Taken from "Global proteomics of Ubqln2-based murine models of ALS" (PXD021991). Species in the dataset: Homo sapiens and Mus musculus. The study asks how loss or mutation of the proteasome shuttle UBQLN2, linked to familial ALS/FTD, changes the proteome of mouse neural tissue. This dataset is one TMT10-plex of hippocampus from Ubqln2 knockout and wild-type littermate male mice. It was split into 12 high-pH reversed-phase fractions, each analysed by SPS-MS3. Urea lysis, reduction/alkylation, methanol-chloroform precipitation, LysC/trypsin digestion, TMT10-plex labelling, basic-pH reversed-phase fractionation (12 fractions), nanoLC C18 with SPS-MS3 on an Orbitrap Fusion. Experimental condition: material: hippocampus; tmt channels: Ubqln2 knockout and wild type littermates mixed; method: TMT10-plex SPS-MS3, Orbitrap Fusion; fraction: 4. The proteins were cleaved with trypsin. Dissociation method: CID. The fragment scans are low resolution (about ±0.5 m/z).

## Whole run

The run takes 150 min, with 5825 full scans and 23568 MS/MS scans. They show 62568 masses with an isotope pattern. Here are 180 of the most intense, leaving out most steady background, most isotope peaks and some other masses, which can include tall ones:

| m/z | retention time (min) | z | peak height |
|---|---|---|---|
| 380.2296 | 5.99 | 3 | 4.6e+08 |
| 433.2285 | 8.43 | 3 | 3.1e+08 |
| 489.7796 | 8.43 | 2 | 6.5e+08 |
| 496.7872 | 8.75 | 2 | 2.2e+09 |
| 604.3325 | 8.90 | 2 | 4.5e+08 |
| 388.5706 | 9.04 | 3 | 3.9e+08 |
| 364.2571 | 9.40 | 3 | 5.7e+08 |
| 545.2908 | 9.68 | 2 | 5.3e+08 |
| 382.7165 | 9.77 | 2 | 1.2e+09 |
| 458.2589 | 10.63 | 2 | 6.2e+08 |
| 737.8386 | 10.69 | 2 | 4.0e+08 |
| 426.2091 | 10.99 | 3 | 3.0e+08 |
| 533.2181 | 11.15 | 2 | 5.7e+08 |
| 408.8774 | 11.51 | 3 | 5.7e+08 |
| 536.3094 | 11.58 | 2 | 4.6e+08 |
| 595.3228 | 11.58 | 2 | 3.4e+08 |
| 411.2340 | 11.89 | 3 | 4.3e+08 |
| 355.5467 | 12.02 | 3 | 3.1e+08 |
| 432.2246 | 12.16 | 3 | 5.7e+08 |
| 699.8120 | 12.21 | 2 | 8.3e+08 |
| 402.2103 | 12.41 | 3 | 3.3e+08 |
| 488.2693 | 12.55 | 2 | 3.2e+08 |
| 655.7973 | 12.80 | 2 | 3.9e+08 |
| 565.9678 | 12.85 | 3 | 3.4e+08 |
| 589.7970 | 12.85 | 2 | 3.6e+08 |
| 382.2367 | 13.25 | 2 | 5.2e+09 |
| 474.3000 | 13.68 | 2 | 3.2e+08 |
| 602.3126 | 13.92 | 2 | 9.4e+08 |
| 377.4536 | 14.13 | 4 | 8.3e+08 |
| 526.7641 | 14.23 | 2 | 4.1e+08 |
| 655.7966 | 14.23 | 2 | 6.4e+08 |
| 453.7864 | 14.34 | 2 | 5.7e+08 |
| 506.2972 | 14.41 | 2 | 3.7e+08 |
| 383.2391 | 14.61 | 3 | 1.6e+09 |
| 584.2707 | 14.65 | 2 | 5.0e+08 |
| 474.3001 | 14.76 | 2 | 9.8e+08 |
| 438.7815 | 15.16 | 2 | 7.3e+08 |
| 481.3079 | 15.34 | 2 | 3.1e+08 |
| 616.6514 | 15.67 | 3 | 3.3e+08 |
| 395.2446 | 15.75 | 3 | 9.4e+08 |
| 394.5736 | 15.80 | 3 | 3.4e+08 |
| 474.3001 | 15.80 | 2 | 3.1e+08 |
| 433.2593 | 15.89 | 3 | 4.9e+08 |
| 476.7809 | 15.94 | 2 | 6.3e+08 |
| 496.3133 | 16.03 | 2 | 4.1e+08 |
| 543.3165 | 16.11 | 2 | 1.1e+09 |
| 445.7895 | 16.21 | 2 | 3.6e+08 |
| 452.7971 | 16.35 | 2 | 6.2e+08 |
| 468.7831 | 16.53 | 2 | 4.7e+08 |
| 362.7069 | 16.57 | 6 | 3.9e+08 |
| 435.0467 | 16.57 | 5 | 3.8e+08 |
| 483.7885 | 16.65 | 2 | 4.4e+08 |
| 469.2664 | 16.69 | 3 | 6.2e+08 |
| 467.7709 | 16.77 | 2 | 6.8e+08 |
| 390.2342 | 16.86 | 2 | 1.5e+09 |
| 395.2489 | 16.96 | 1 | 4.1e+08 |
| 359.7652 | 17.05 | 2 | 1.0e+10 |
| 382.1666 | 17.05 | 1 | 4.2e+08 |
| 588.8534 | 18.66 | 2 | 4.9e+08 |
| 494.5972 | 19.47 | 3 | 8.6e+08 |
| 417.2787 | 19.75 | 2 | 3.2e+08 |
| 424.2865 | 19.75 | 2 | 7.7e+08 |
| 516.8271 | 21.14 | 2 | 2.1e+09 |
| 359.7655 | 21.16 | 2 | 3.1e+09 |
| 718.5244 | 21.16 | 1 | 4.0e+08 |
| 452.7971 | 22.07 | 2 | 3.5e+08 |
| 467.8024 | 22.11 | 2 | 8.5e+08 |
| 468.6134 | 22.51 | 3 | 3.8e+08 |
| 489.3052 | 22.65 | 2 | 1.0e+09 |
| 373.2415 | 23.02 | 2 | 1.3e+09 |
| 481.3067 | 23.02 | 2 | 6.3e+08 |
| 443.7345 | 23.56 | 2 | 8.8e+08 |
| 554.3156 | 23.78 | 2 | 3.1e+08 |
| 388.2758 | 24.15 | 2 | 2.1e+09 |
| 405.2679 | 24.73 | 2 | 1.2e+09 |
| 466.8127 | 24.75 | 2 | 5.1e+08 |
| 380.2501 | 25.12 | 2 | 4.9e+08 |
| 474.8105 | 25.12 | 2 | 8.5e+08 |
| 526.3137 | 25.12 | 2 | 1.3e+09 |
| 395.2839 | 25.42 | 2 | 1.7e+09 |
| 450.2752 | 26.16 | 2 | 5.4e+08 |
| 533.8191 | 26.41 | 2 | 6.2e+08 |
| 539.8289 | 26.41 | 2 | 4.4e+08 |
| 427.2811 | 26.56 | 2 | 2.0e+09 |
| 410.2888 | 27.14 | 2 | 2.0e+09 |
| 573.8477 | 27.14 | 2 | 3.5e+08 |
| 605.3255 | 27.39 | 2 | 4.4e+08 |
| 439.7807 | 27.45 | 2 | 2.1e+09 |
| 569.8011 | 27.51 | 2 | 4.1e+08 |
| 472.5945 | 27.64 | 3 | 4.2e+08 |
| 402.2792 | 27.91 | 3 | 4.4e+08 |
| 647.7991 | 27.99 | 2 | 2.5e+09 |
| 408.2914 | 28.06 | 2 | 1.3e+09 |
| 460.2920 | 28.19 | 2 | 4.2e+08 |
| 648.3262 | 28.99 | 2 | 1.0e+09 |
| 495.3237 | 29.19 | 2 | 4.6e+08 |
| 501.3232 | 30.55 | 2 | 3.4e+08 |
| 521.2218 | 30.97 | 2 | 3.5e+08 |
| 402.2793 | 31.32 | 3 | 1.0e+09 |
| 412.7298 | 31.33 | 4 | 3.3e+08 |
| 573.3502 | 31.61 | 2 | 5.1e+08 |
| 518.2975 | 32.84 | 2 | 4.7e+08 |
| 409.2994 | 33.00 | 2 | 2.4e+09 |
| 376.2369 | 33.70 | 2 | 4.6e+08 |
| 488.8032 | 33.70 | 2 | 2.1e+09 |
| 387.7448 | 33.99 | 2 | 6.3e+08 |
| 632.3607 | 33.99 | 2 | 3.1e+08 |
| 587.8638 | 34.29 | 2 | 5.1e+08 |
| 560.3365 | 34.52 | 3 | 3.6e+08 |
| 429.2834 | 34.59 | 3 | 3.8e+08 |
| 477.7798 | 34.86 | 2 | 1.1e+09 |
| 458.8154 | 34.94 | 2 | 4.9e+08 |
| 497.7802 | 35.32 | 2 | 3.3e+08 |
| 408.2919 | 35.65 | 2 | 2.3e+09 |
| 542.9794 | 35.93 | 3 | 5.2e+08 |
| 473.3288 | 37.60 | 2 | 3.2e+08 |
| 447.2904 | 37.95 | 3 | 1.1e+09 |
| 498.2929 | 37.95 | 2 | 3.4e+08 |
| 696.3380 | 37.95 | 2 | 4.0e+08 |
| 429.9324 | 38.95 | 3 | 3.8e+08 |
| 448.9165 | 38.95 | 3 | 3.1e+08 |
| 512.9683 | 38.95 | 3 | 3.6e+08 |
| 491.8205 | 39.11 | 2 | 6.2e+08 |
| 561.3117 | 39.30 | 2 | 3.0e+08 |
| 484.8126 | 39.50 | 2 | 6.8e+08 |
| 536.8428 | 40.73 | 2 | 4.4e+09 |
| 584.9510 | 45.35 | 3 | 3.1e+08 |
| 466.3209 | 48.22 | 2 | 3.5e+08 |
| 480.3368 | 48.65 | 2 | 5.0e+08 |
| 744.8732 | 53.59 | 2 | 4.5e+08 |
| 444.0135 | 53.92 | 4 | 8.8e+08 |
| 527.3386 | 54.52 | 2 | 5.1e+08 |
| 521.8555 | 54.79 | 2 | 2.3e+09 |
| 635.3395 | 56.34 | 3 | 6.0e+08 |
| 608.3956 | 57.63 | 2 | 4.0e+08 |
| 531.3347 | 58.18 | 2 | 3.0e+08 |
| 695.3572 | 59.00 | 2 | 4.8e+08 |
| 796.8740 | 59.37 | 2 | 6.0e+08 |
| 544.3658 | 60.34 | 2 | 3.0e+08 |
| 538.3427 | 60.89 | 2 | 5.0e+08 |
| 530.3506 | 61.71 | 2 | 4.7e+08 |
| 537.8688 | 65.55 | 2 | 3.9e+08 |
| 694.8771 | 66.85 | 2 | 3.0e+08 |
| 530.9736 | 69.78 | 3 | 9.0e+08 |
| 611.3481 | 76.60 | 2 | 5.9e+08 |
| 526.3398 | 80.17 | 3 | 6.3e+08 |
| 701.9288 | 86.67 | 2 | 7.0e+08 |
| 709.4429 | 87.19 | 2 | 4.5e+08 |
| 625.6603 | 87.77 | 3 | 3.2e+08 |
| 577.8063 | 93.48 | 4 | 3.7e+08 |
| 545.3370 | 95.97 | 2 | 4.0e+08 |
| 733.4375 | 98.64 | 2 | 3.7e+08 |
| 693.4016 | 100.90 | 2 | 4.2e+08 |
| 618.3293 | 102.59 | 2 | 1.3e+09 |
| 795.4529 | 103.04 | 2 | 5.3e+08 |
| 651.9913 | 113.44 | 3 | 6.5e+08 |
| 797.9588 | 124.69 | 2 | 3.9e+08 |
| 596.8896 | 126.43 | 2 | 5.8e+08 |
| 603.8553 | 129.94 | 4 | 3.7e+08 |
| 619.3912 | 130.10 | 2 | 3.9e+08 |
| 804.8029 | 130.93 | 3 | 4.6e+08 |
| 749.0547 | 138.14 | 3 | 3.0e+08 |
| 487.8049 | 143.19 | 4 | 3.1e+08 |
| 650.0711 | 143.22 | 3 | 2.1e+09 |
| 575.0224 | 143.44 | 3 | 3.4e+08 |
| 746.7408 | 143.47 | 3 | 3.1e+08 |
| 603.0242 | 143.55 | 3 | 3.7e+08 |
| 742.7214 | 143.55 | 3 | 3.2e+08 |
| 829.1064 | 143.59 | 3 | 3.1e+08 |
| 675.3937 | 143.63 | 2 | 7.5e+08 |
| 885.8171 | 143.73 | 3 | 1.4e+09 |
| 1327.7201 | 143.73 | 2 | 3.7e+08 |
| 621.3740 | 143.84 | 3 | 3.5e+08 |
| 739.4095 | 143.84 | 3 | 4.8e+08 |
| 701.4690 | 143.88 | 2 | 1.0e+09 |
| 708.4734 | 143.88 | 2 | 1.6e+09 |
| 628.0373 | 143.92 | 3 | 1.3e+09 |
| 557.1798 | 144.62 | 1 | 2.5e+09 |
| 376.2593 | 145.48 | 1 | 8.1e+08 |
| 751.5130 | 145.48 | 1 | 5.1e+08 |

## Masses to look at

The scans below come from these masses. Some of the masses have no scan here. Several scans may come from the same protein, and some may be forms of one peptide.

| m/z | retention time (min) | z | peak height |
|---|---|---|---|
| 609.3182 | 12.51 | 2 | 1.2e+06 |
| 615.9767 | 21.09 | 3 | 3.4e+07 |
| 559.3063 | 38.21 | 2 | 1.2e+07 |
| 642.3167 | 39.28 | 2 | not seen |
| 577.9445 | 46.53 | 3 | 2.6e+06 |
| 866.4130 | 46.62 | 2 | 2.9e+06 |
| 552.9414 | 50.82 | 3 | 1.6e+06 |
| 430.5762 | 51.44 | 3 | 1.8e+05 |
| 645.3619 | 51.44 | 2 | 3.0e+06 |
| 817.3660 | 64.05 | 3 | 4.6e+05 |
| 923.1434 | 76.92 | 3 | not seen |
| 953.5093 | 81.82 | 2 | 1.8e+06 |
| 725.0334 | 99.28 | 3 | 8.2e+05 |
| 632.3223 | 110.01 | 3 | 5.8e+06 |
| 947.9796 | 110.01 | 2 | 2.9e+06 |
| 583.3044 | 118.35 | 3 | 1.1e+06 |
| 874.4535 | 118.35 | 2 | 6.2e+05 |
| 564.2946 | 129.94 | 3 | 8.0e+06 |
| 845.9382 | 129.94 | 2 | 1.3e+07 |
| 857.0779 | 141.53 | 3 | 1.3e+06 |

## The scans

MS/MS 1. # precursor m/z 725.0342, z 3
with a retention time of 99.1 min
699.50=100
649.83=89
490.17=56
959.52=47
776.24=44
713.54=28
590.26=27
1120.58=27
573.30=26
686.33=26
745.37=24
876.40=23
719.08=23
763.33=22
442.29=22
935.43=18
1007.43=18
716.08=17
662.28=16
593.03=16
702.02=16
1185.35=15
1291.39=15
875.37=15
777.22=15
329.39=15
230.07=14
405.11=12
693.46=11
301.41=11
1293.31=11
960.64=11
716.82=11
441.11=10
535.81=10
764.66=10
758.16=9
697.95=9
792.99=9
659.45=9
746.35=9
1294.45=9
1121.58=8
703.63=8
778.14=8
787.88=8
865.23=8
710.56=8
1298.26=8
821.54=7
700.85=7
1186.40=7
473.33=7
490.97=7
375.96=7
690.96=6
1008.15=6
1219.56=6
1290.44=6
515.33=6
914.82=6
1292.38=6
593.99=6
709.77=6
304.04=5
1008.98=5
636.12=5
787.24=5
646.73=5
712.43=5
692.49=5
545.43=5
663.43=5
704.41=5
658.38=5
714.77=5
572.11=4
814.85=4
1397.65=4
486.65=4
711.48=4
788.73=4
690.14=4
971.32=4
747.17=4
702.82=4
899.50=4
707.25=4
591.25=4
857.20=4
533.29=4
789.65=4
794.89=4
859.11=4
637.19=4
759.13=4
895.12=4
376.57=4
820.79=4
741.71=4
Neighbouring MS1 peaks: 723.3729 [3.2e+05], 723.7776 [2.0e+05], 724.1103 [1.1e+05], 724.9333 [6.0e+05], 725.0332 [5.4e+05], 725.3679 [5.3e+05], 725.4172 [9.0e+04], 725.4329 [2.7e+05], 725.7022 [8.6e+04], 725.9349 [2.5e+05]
Peak labels: y_2 at 304.04, y_3 at 405.11, a_3 at 473.33, y_4 at 533.29, b_8++ at 535.81, y_5 at 590.26, y_5 iso1 at 591.25, b_10++ at 649.83, b_11++ at 699.50, b_5 at 745.37, b_5 iso1 at 746.35, y_7 at 776.24, y_7 iso1 at 777.22, y_8 at 875.37, b_16++ at 935.43, b_11 at 1397.65
First choice: (tmt)-ASIDEPEVDIVGEGQTER
Conf.: 0.99
Other contenders: n/a
From: ABC-type organic anion transporter ABCA8B (Abca8b, Q8K440)

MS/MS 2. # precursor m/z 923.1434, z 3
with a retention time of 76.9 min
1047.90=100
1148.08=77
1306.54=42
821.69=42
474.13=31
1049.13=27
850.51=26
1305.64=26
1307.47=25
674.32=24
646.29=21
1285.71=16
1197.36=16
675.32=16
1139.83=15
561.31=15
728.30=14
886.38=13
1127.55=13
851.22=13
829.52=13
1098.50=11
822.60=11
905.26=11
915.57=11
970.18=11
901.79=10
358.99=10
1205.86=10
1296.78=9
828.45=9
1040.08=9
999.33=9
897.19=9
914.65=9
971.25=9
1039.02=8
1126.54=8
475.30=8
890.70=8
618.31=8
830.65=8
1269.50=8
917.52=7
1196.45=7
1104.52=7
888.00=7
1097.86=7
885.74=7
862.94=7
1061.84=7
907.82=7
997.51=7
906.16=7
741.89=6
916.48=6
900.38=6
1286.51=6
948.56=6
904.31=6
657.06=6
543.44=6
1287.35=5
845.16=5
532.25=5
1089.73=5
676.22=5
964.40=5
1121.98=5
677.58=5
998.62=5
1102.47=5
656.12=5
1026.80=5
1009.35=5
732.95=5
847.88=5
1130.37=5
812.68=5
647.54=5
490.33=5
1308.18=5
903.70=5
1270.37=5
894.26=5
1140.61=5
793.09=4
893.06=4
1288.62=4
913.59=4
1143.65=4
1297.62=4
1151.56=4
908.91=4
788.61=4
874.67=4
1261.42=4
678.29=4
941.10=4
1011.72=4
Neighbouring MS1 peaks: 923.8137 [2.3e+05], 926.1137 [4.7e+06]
Peak labels: b_2 at 474.13, b_2 iso1 at 475.30, y_2 at 490.33, b_3 at 561.31, y_3 at 618.31, b_4 at 674.32, b_11++ at 741.89, y_13++ at 821.69, y_5 at 828.45, b_6-H2O at 850.51, y_14++ at 886.38, y_6 at 915.57, y_6 iso1 at 916.48, b_7 at 997.51, b_7 iso1 at 998.62, y_16++ at 999.33, y_17++ at 1047.90, a_8 at 1098.50, b_8 at 1126.54, b_19++ at 1139.83, y_19++ at 1148.08, y_10 at 1285.71
First choice: (tmt)-EDSLPPEEAREPSGESPIQNK(tmt)
Conf.: 0.99
Other contenders: n/a
From: Erlin-1 (Erlin1, Q91X78)

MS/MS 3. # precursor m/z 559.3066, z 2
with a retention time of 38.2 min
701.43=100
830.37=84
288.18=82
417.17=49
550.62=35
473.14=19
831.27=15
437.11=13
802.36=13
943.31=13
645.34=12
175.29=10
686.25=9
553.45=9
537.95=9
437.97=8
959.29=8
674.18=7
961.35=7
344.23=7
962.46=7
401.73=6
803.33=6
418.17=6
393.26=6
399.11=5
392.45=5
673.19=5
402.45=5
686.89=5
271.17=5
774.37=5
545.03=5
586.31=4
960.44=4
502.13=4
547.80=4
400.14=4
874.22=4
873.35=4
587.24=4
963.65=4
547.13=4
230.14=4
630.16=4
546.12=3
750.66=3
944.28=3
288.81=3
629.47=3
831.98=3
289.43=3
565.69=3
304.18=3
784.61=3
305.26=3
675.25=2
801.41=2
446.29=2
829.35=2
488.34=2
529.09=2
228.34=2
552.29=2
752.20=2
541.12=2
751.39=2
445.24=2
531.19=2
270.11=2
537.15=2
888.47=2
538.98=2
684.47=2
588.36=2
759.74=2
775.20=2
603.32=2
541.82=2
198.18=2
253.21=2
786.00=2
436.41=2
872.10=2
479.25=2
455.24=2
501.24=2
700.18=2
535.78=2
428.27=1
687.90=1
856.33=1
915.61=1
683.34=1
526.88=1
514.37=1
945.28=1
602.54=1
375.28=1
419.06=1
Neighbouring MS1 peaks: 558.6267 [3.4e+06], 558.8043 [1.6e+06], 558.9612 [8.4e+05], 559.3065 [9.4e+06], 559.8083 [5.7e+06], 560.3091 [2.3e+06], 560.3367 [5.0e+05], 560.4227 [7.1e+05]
Peak labels: y_1 at 175.29, y_2-NH3 at 271.17, y_2 at 288.18, b_1 at 344.23, y_3 at 417.17, y_3 iso1 at 418.17, a_2 at 445.24, b_2 at 473.14, p-H2O++ at 550.62, b_3 at 586.31, y_5 at 645.34, b_4 at 701.43, y_6 at 774.37, y_6 iso1 at 775.20, a_5 at 802.36, b_5 at 830.37, b_5 iso1 at 831.27, b_6 at 943.31, b_6 iso1 at 944.28
First choice: (tmt)-NEIDELR
Conf.: 0.95
Other contenders: n/a
From: Microtubule cross-linking factor 3 (Mtcl3, Q6NZL0)

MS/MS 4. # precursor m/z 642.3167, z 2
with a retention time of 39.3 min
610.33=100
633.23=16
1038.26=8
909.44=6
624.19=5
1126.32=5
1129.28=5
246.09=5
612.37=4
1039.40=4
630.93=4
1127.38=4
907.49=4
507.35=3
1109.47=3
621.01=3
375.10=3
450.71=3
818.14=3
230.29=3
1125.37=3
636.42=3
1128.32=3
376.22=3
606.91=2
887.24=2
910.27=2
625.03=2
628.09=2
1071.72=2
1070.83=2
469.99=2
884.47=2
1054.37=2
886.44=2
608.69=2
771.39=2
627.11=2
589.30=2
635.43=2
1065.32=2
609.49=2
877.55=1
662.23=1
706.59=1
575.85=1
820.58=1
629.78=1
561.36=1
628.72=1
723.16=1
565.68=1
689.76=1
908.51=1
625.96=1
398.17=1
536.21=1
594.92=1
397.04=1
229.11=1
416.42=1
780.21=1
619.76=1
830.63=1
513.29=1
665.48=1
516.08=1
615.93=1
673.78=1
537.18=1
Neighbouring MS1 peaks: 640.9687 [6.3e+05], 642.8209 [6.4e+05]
Peak labels: y_2 at 246.09, y_3 at 375.10, p-H2O++ at 633.23, y_8 at 907.49, y_8 iso1 at 908.51, b_6 at 909.44, b_6 iso1 at 910.27, b_7 at 1038.26, b_7 iso1 at 1039.40, b_8 at 1109.47
First choice: (tmt)-FSMQGEEAR
Conf.: 0.99
Other contenders: n/a
From: Ataxin-1-like (Atxn1l, P0C7T6)

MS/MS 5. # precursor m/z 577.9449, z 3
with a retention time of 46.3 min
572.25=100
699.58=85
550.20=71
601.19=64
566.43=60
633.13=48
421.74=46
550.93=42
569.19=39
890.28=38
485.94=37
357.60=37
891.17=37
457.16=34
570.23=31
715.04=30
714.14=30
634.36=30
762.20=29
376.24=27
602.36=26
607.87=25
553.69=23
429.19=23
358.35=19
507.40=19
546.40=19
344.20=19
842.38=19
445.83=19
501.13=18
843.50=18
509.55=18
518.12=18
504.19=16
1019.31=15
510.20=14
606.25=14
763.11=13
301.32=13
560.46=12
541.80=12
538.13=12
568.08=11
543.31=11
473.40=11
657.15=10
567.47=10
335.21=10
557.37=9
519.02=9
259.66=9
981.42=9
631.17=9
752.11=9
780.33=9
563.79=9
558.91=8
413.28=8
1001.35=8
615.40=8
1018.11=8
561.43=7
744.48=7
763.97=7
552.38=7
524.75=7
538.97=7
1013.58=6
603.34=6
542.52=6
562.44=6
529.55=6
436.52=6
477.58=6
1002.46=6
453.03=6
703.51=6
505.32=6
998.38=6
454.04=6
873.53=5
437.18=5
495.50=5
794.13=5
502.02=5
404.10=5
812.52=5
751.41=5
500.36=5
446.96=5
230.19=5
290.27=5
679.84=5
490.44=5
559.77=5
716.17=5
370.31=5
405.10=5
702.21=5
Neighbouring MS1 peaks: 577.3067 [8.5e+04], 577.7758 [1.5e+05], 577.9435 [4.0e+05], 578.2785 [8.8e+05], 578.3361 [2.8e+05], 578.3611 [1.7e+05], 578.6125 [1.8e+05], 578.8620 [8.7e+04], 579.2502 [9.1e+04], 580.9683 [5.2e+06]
Peak labels: y_4++ at 259.66, y_3-NH3 at 404.10, y_7++ at 445.83, b_6++ at 485.94, y_8++ at 509.55, y_4 at 518.12, b_7++ at 550.20, y_9++ at 566.43, b_3 at 601.19, b_3 iso1 at 602.36, b_8++ at 607.87, y_5 at 633.13, y_6 at 762.20, y_6 iso1 at 763.11, b_5 at 842.38, y_7 at 890.28
First choice: (tmt)-ENQLQQEDPMDR
Conf.: 0.99
Other contenders: n/a
From: Isoform 3 of Rab GTPase-activating protein 1-like (Rabgap1l, A6H6A9-3) (or a close relative)

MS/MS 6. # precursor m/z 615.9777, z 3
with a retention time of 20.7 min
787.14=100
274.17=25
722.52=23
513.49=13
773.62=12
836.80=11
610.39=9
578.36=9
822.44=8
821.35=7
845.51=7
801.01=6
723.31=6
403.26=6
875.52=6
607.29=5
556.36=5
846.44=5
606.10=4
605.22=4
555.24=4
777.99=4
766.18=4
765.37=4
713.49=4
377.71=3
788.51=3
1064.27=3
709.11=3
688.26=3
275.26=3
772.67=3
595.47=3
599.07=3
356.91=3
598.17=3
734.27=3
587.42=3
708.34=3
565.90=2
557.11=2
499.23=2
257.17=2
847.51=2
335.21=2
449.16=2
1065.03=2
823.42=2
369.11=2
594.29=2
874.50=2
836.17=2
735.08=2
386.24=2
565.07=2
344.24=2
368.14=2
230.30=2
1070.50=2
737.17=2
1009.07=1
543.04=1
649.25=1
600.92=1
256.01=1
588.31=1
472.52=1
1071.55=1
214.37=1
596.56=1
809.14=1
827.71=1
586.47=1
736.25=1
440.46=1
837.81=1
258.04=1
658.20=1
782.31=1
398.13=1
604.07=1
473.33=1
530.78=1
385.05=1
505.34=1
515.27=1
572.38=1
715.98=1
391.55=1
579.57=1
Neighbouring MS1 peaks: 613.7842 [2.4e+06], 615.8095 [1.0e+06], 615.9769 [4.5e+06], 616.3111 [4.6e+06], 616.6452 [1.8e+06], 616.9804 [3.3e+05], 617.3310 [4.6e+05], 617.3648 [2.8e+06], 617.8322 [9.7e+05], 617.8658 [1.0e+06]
Peak labels: y_2-NH3 at 257.17, y_2 at 274.17, y_3 at 403.26, b_8++ at 513.49, p-H2O+++ at 610.39, b_12++ at 722.52, y_6 at 734.27, b_13++ at 787.14, y_7 at 821.35, b_6-NH3 at 822.44, b_6-NH3 iso1 at 823.42, b_14++ at 836.80
First choice: (tmt)-REGPIGGESDSEEVR
Conf.: 0.99
Other contenders: n/a
From: Microtubule cross-linking factor 3 (Mtcl3, Q6NZL0)

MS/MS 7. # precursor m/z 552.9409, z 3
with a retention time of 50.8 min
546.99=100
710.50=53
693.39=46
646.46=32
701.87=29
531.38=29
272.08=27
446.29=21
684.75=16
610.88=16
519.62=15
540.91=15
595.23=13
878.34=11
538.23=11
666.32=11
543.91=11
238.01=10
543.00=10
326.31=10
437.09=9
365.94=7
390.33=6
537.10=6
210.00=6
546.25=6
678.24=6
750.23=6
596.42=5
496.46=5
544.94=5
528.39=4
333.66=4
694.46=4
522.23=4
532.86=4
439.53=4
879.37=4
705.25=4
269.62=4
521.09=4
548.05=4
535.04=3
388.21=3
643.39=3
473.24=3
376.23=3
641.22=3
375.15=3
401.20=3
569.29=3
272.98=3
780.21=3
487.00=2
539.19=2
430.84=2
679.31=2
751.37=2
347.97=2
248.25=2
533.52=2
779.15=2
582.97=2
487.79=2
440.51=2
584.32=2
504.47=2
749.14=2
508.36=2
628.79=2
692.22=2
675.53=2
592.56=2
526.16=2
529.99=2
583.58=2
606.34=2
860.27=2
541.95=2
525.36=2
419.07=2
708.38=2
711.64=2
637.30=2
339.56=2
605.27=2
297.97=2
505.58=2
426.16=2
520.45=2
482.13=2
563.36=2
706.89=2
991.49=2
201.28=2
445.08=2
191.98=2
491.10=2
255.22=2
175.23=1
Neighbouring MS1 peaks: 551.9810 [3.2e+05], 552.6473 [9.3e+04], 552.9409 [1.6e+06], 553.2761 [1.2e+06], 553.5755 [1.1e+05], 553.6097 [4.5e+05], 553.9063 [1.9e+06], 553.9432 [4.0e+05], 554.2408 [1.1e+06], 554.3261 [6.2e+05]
Peak labels: no ion series assigned
First choice: unassigned

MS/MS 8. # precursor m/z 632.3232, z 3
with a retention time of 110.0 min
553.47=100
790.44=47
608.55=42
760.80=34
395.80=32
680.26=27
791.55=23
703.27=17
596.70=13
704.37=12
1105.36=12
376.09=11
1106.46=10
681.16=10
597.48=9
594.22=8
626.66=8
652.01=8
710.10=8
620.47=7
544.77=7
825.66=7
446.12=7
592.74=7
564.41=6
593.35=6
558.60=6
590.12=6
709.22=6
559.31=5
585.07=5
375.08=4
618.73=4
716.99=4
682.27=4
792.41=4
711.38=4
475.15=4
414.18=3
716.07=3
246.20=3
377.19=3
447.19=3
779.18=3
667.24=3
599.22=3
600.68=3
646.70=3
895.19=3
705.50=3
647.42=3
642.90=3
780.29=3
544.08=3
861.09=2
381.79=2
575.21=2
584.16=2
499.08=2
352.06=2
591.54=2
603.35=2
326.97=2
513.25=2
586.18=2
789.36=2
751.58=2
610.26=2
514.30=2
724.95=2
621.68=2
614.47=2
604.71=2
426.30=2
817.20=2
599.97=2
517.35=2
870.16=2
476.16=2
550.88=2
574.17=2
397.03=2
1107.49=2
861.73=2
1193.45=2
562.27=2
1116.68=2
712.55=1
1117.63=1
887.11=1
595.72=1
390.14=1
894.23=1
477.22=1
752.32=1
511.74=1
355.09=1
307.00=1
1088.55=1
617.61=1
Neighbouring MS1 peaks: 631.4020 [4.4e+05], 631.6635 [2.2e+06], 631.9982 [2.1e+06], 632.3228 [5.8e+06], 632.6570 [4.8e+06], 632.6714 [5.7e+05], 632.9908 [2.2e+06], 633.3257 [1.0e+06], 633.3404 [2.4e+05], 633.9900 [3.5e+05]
Peak labels: y_2 at 246.20, y_3 at 375.08, b_5++ at 395.80, y_4 at 446.12, y_10++ at 553.47, y_5-H2O at 575.21, y_5 at 593.35, y_11++ at 596.70, b_9-H2O++ at 599.22, b_9++ at 608.55, b_10++ at 652.01, y_6 at 680.26, y_6 iso1 at 681.16, b_4 at 703.27, b_12++ at 760.80, b_5 at 790.44, b_5 iso1 at 791.55, y_10 at 1105.36
First choice: (tmt)-VTC(cam)ISPNDVSFAEAR
Conf.: 0.99
Other contenders: n/a
From: Tubulin-specific chaperone D (Tbcd, Q8BYA0)

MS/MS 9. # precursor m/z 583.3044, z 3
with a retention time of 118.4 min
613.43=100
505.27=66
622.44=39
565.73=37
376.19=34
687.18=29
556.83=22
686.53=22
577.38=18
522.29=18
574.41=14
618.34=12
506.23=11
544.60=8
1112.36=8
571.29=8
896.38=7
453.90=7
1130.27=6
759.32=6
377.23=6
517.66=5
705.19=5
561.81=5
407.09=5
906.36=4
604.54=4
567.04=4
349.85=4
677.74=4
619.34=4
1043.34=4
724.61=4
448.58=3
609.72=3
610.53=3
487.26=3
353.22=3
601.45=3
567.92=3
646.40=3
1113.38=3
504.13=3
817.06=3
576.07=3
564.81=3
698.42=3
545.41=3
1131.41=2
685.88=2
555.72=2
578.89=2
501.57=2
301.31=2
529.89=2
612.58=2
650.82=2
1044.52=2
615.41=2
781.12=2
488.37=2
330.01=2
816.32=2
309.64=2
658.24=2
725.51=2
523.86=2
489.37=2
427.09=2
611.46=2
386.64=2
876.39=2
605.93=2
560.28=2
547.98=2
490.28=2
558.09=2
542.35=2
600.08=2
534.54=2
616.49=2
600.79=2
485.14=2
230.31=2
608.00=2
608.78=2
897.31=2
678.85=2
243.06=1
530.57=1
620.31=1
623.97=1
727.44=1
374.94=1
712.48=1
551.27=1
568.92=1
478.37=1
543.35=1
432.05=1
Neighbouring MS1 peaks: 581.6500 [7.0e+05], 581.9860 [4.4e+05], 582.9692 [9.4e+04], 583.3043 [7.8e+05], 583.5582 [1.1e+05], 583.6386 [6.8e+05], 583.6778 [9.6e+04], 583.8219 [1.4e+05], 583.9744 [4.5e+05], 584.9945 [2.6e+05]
Peak labels: y_1 at 376.19, y_1 iso1 at 377.23, y_2-H2O at 487.26, y_2 at 505.27, y_2 iso1 at 506.23, b_6++ at 522.29, b_7-H2O++ or y_7-H2O++ at 556.83, y_7++ or b_7++ at 565.73, p-H2O+++ at 577.38, b_8-H2O++ at 613.43, y_3 or b_3 at 618.34, b_8++ at 622.44, y_9-H2O++ or b_9++ at 686.53, b_5 at 896.38, b_5 iso1 at 897.31, b_6 at 1043.34, b_6 iso1 at 1044.52
First choice: (tmt)-EMQYDFSLEK(tmt)
Conf.: 0.99
Other contenders: n/a
From: Ubiquitin-associated protein 1 (Ubap1, Q8BH48)

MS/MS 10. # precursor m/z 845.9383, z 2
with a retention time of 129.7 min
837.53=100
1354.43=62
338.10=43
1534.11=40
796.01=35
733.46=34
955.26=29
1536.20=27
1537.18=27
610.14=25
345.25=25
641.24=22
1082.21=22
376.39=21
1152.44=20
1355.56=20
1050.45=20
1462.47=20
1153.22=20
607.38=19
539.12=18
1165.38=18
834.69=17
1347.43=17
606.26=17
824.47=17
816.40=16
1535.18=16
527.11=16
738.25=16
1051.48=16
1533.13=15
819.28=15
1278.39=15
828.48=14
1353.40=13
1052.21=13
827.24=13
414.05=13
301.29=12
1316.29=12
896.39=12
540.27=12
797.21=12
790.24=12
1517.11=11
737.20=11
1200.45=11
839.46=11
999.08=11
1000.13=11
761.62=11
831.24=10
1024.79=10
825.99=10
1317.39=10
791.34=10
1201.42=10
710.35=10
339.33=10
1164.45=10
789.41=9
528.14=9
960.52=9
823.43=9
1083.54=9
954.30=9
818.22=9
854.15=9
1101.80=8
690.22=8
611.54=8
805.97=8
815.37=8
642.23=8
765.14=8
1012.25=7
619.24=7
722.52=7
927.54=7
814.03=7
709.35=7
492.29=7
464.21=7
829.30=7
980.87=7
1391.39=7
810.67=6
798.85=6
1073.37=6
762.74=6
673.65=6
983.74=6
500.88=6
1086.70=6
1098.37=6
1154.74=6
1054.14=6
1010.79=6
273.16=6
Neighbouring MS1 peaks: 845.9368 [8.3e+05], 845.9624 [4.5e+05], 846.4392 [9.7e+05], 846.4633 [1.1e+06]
Peak labels: b_1 at 345.25, y_1 at 376.39, a_2 at 464.21, b_2 at 492.29, y_2 at 539.12, b_3 at 606.26, y_3 at 610.14, y_9++ at 673.65, a_4 at 709.35, b_4 at 737.20, y_4 at 796.01, y_4 iso1 at 797.21, y_6 at 954.30, b_8 at 1152.44
First choice: (tmt)-DFNMTGWAYK(tmt)
Conf.: 0.99
Other contenders: n/a
From: Protein phosphatase 1H (Ppm1h, Q3UYC0)

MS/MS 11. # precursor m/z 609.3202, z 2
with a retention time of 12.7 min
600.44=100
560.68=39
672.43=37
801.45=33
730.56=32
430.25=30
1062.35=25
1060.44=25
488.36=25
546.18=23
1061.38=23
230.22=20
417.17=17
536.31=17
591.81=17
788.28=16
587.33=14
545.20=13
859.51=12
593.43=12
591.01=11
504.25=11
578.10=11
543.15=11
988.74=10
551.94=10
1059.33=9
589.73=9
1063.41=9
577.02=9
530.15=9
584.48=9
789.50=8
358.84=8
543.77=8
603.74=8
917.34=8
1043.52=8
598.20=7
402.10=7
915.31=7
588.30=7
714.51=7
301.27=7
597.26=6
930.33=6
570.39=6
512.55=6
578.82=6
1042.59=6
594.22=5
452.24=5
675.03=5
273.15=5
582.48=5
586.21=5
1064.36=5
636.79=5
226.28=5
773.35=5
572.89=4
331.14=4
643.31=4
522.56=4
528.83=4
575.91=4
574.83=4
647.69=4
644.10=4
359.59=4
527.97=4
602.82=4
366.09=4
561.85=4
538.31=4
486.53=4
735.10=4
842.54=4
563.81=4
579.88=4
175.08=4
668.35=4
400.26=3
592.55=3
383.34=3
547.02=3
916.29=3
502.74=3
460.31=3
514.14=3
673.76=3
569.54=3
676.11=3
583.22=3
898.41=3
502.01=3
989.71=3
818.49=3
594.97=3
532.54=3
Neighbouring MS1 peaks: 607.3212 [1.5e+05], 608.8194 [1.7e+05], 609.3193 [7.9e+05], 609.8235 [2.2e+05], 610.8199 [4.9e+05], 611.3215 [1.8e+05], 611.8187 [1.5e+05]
Peak labels: y_1 at 175.08, a_1 at 273.15, b_1 at 301.27, y_3 at 417.17, b_2 at 430.25, b_3 at 543.15, y_4 at 546.18, y_4 iso1 at 547.02, p-H2O++ at 600.44, b_4 at 672.43, y_6 at 788.28, b_5 at 801.45, b_6-NH3 at 898.41, b_6 at 915.31, b_6 iso1 at 916.29, y_7 at 917.34, b_7 at 1043.52
First choice: (tmt)-AELEENQR
Conf.: 0.99
Other contenders: n/a
From: Transcriptional regulator ATRX (Atrx, Q61687)

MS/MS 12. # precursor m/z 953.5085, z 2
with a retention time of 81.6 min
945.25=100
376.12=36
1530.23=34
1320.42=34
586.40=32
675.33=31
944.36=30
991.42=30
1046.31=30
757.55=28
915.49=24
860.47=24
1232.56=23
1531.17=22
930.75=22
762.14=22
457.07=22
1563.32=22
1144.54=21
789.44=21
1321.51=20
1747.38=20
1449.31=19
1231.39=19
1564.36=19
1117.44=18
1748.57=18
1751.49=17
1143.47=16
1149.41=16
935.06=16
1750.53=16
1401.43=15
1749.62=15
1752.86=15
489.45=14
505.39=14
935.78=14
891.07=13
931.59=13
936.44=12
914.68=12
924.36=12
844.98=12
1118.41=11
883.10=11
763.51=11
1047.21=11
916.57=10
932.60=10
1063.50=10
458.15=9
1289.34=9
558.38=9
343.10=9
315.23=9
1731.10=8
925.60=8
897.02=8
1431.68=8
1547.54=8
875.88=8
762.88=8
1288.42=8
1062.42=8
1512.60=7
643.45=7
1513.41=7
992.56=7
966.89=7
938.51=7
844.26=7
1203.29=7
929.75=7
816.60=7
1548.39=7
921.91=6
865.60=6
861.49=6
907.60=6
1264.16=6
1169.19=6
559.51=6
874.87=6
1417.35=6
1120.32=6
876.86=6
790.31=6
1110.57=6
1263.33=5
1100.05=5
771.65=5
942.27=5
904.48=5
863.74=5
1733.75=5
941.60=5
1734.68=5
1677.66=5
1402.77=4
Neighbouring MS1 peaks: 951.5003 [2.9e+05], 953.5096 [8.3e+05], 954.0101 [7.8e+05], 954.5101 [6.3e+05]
Peak labels: a_1 at 315.23, b_1 at 343.10, y_1 at 376.12, b_2 at 457.07, b_2 iso1 at 458.15, y_2 at 505.39, a_3 at 558.38, b_3 at 586.40, b_4 at 643.45, y_4 at 675.33, y_5 at 789.44, y_5 iso1 at 790.31, b_6 at 844.26, y_6 at 860.47, y_6 iso1 at 861.49, b_7 at 915.49, b_7 iso1 at 916.57, p-H2O++ at 944.36, p-NH3++ at 945.25, y_7 at 991.42, y_7 iso1 at 992.56, b_8 at 1046.31, b_8 iso1 at 1047.21, y_8 at 1062.42, b_9 at 1117.44, b_9 iso1 at 1118.41, y_9 at 1149.41, b_10 at 1231.39, b_11 at 1288.42, y_11 at 1320.42, y_11 iso1 at 1321.51, b_12 at 1401.43, y_12-H2O at 1431.68, b_13-H2O at 1512.60, b_13-H2O iso1 at 1513.41
First choice: (tmt)-LNEGNSAMANGIEK(tmt)
Conf.: 0.99
Other contenders: n/a
From: Septin-9 (Septin9, Q80UG5)

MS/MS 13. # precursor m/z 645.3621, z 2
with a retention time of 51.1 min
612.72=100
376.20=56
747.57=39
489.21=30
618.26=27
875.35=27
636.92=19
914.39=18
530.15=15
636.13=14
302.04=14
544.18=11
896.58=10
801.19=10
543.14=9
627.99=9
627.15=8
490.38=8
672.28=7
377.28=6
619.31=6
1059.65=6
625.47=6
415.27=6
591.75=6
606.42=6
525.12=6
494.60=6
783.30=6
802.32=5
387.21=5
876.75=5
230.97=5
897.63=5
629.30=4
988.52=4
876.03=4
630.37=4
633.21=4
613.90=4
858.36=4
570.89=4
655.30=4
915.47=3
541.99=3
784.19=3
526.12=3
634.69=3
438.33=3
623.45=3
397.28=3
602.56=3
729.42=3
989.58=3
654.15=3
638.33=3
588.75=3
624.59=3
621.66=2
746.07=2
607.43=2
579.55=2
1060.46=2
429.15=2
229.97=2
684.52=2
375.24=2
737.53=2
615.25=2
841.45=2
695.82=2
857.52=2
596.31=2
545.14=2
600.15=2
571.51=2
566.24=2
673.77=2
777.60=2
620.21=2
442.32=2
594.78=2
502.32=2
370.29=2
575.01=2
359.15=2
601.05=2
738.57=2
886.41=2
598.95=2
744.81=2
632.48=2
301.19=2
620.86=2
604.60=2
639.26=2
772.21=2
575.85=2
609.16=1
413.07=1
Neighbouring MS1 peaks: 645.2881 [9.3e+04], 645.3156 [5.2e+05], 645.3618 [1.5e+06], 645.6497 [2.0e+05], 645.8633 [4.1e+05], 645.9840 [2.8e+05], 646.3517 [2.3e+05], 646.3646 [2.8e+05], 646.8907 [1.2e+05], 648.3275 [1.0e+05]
Peak labels: b_2 at 230.97, b_3 at 302.04, y_1 at 376.20, y_1 iso1 at 377.28, b_4-H2O at 397.28, b_4 at 415.27, y_2 at 489.21, y_2 iso1 at 490.38, b_5-H2O at 525.12, y_7++ at 530.15, b_5 at 543.14, y_3 at 618.26, y_3 iso1 at 619.31, p-H2O++ at 636.13, b_6-H2O at 654.15, b_6-NH3 at 655.30, b_6 at 672.28, y_4-H2O at 729.42, y_4 at 747.57, b_7-H2O at 783.30, b_7 at 801.19, b_7 iso1 at 802.32, y_5-NH3 at 858.36, y_5 at 875.35, b_8 at 914.39, b_8 iso1 at 915.47, y_6 at 988.52, y_6 iso1 at 989.58, y_7 at 1059.65, y_7 iso1 at 1060.46
First choice: TEALQEELK(tmt)
Conf.: 0.99
Other contenders: n/a
From: Microtubule cross-linking factor 3 (Mtcl3, Q6NZL0)

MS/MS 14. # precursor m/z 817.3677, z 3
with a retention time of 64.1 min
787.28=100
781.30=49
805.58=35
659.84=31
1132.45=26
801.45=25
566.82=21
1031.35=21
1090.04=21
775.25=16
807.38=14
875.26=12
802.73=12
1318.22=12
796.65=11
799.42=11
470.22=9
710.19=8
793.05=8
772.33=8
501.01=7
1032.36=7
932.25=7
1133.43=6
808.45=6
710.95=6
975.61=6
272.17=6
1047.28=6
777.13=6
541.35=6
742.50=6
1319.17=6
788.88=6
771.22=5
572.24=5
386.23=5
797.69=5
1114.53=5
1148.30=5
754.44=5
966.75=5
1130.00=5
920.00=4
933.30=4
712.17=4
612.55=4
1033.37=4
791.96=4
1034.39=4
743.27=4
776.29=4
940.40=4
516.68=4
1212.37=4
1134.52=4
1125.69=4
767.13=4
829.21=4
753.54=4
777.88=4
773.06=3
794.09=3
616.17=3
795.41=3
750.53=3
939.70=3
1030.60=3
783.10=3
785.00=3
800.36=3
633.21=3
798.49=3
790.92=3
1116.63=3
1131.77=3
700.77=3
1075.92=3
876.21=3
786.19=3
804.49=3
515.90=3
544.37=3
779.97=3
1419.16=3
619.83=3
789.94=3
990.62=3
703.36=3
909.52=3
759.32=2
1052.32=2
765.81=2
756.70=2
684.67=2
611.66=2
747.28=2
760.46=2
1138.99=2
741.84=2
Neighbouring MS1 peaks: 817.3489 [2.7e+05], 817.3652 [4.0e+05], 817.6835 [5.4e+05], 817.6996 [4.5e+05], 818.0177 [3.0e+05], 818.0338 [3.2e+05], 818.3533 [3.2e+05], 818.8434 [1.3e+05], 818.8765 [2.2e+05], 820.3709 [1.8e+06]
Peak labels: b_8++ at 566.82, y_5 at 572.24, y_12++ at 659.84, y_13++ at 710.19, a_5 at 775.25, y_8 at 875.26, y_8 iso1 at 876.21, b_6 at 932.25, b_6 iso1 at 933.30, b_7 at 1031.35, b_7 iso1 at 1032.36, b_18++ at 1090.04, b_8 at 1132.45, b_8 iso1 at 1133.43
First choice: (tmt)-NQEDSEVTPSC(cam)VGDMADNPR
Conf.: 0.99
Other contenders: n/a
From: Septin-9 (Septin9, Q80UG5)

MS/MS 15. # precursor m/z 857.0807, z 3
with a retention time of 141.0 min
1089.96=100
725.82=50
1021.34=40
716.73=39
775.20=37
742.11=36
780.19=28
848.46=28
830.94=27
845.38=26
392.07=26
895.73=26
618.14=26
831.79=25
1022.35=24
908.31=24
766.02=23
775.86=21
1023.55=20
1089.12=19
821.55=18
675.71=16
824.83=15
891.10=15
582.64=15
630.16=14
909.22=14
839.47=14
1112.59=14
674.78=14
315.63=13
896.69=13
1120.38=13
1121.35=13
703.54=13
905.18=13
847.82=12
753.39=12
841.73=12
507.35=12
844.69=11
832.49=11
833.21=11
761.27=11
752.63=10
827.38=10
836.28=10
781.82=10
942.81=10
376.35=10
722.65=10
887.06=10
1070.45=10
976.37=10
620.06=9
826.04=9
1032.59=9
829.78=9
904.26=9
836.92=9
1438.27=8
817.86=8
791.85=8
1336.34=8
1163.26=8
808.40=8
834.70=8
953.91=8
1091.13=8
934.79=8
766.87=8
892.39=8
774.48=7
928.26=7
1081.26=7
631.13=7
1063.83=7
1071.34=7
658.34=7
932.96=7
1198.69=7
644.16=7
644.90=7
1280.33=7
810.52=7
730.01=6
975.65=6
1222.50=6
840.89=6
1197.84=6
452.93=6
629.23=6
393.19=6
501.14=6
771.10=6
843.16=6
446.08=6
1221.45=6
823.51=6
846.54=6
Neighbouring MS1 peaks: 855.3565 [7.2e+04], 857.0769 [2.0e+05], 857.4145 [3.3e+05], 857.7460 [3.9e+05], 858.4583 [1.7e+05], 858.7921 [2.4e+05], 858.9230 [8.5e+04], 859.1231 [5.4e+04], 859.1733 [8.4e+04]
Peak labels: b_3++ at 315.63, y_3 at 392.07, y_3 iso1 at 393.19, y_5 at 620.06, b_3 at 630.16, b_3 iso1 at 631.13, b_9++ at 674.78, b_10-H2O++ or b_10-NH3++ at 716.73, b_10++ at 725.82, b_11-H2O++ at 766.02, b_11++ at 775.20, y_6 at 780.19, b_13++ at 895.73, y_7 at 908.31, y_7 iso1 at 909.22, b_14++ at 975.65, y_8 at 1021.34, y_8 iso1 at 1022.35, b_16++ at 1089.96, y_9 at 1120.38, y_10 at 1221.45
First choice: (tmt)-REDC(cam)LPYANTVLQC(cam)LDGC(cam)R
Conf.: 0.99
Other contenders: n/a
From: Tubulin-specific chaperone D (Tbcd, Q8BYA0)

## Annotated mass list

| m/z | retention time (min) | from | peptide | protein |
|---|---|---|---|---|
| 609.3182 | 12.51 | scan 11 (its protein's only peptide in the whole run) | (tmt)-AELEENQR | Atrx (rests on one peptide) |
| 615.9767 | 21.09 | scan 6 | (tmt)-REGPIGGESDSEEVR | Mtcl3 |
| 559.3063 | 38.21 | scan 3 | (tmt)-NEIDELR | Mtcl3 |
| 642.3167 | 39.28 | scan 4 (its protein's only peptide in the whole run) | (tmt)-FSMQGEEAR | Atxn1l (rests on one peptide) |
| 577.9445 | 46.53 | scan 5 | (tmt)-ENQLQQEDPMDR | Rabgap1l (or a close relative) |
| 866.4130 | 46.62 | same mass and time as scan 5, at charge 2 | (tmt)-ENQLQQEDPMDR | Rabgap1l (or a close relative) |
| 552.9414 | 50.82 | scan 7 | unknown | - |
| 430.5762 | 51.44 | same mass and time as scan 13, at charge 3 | TEALQEELK(tmt) | Mtcl3 |
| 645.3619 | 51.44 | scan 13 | TEALQEELK(tmt) | Mtcl3 |
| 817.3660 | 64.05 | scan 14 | (tmt)-NQEDSEVTPSC(cam)VGDMADNPR | Septin9 |
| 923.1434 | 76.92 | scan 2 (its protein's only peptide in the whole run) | (tmt)-EDSLPPEEAREPSGESPIQNK(tmt) | Erlin1 (rests on one peptide) |
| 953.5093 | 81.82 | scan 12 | (tmt)-LNEGNSAMANGIEK(tmt) | Septin9 |
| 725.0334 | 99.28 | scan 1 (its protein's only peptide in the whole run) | (tmt)-ASIDEPEVDIVGEGQTER | Abca8b (rests on one peptide) |
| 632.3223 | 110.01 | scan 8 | (tmt)-VTC(cam)ISPNDVSFAEAR | Tbcd |
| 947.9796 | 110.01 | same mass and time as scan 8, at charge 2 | (tmt)-VTC(cam)ISPNDVSFAEAR | Tbcd |
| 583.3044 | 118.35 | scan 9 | (tmt)-EMQYDFSLEK(tmt) | Ubap1 |
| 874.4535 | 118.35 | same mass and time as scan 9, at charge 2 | (tmt)-EMQYDFSLEK(tmt) | Ubap1 |
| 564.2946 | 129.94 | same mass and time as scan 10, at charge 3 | (tmt)-DFNMTGWAYK(tmt) | Ppm1h |
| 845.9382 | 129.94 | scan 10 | (tmt)-DFNMTGWAYK(tmt) | Ppm1h |
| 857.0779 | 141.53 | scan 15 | (tmt)-REDC(cam)LPYANTVLQC(cam)LDGC(cam)R | Tbcd |

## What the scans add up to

- Scans 3, 6 and 13: 3 peptides of Microtubule cross-linking factor 3 (Mtcl3, Q6NZL0). These scans cover residues 366-372, 696-704 and 771-785 of its 945 residues.
- Scans 8 and 15: 2 peptides of Tubulin-specific chaperone D (Tbcd, Q8BYA0). These scans cover residues 266-284 and 803-817 of its 1196 residues.
- Scans 12 and 14: 2 peptides of Septin-9 (Septin9, Q80UG5). These scans cover residues 236-255 and 563-576 of its 583 residues.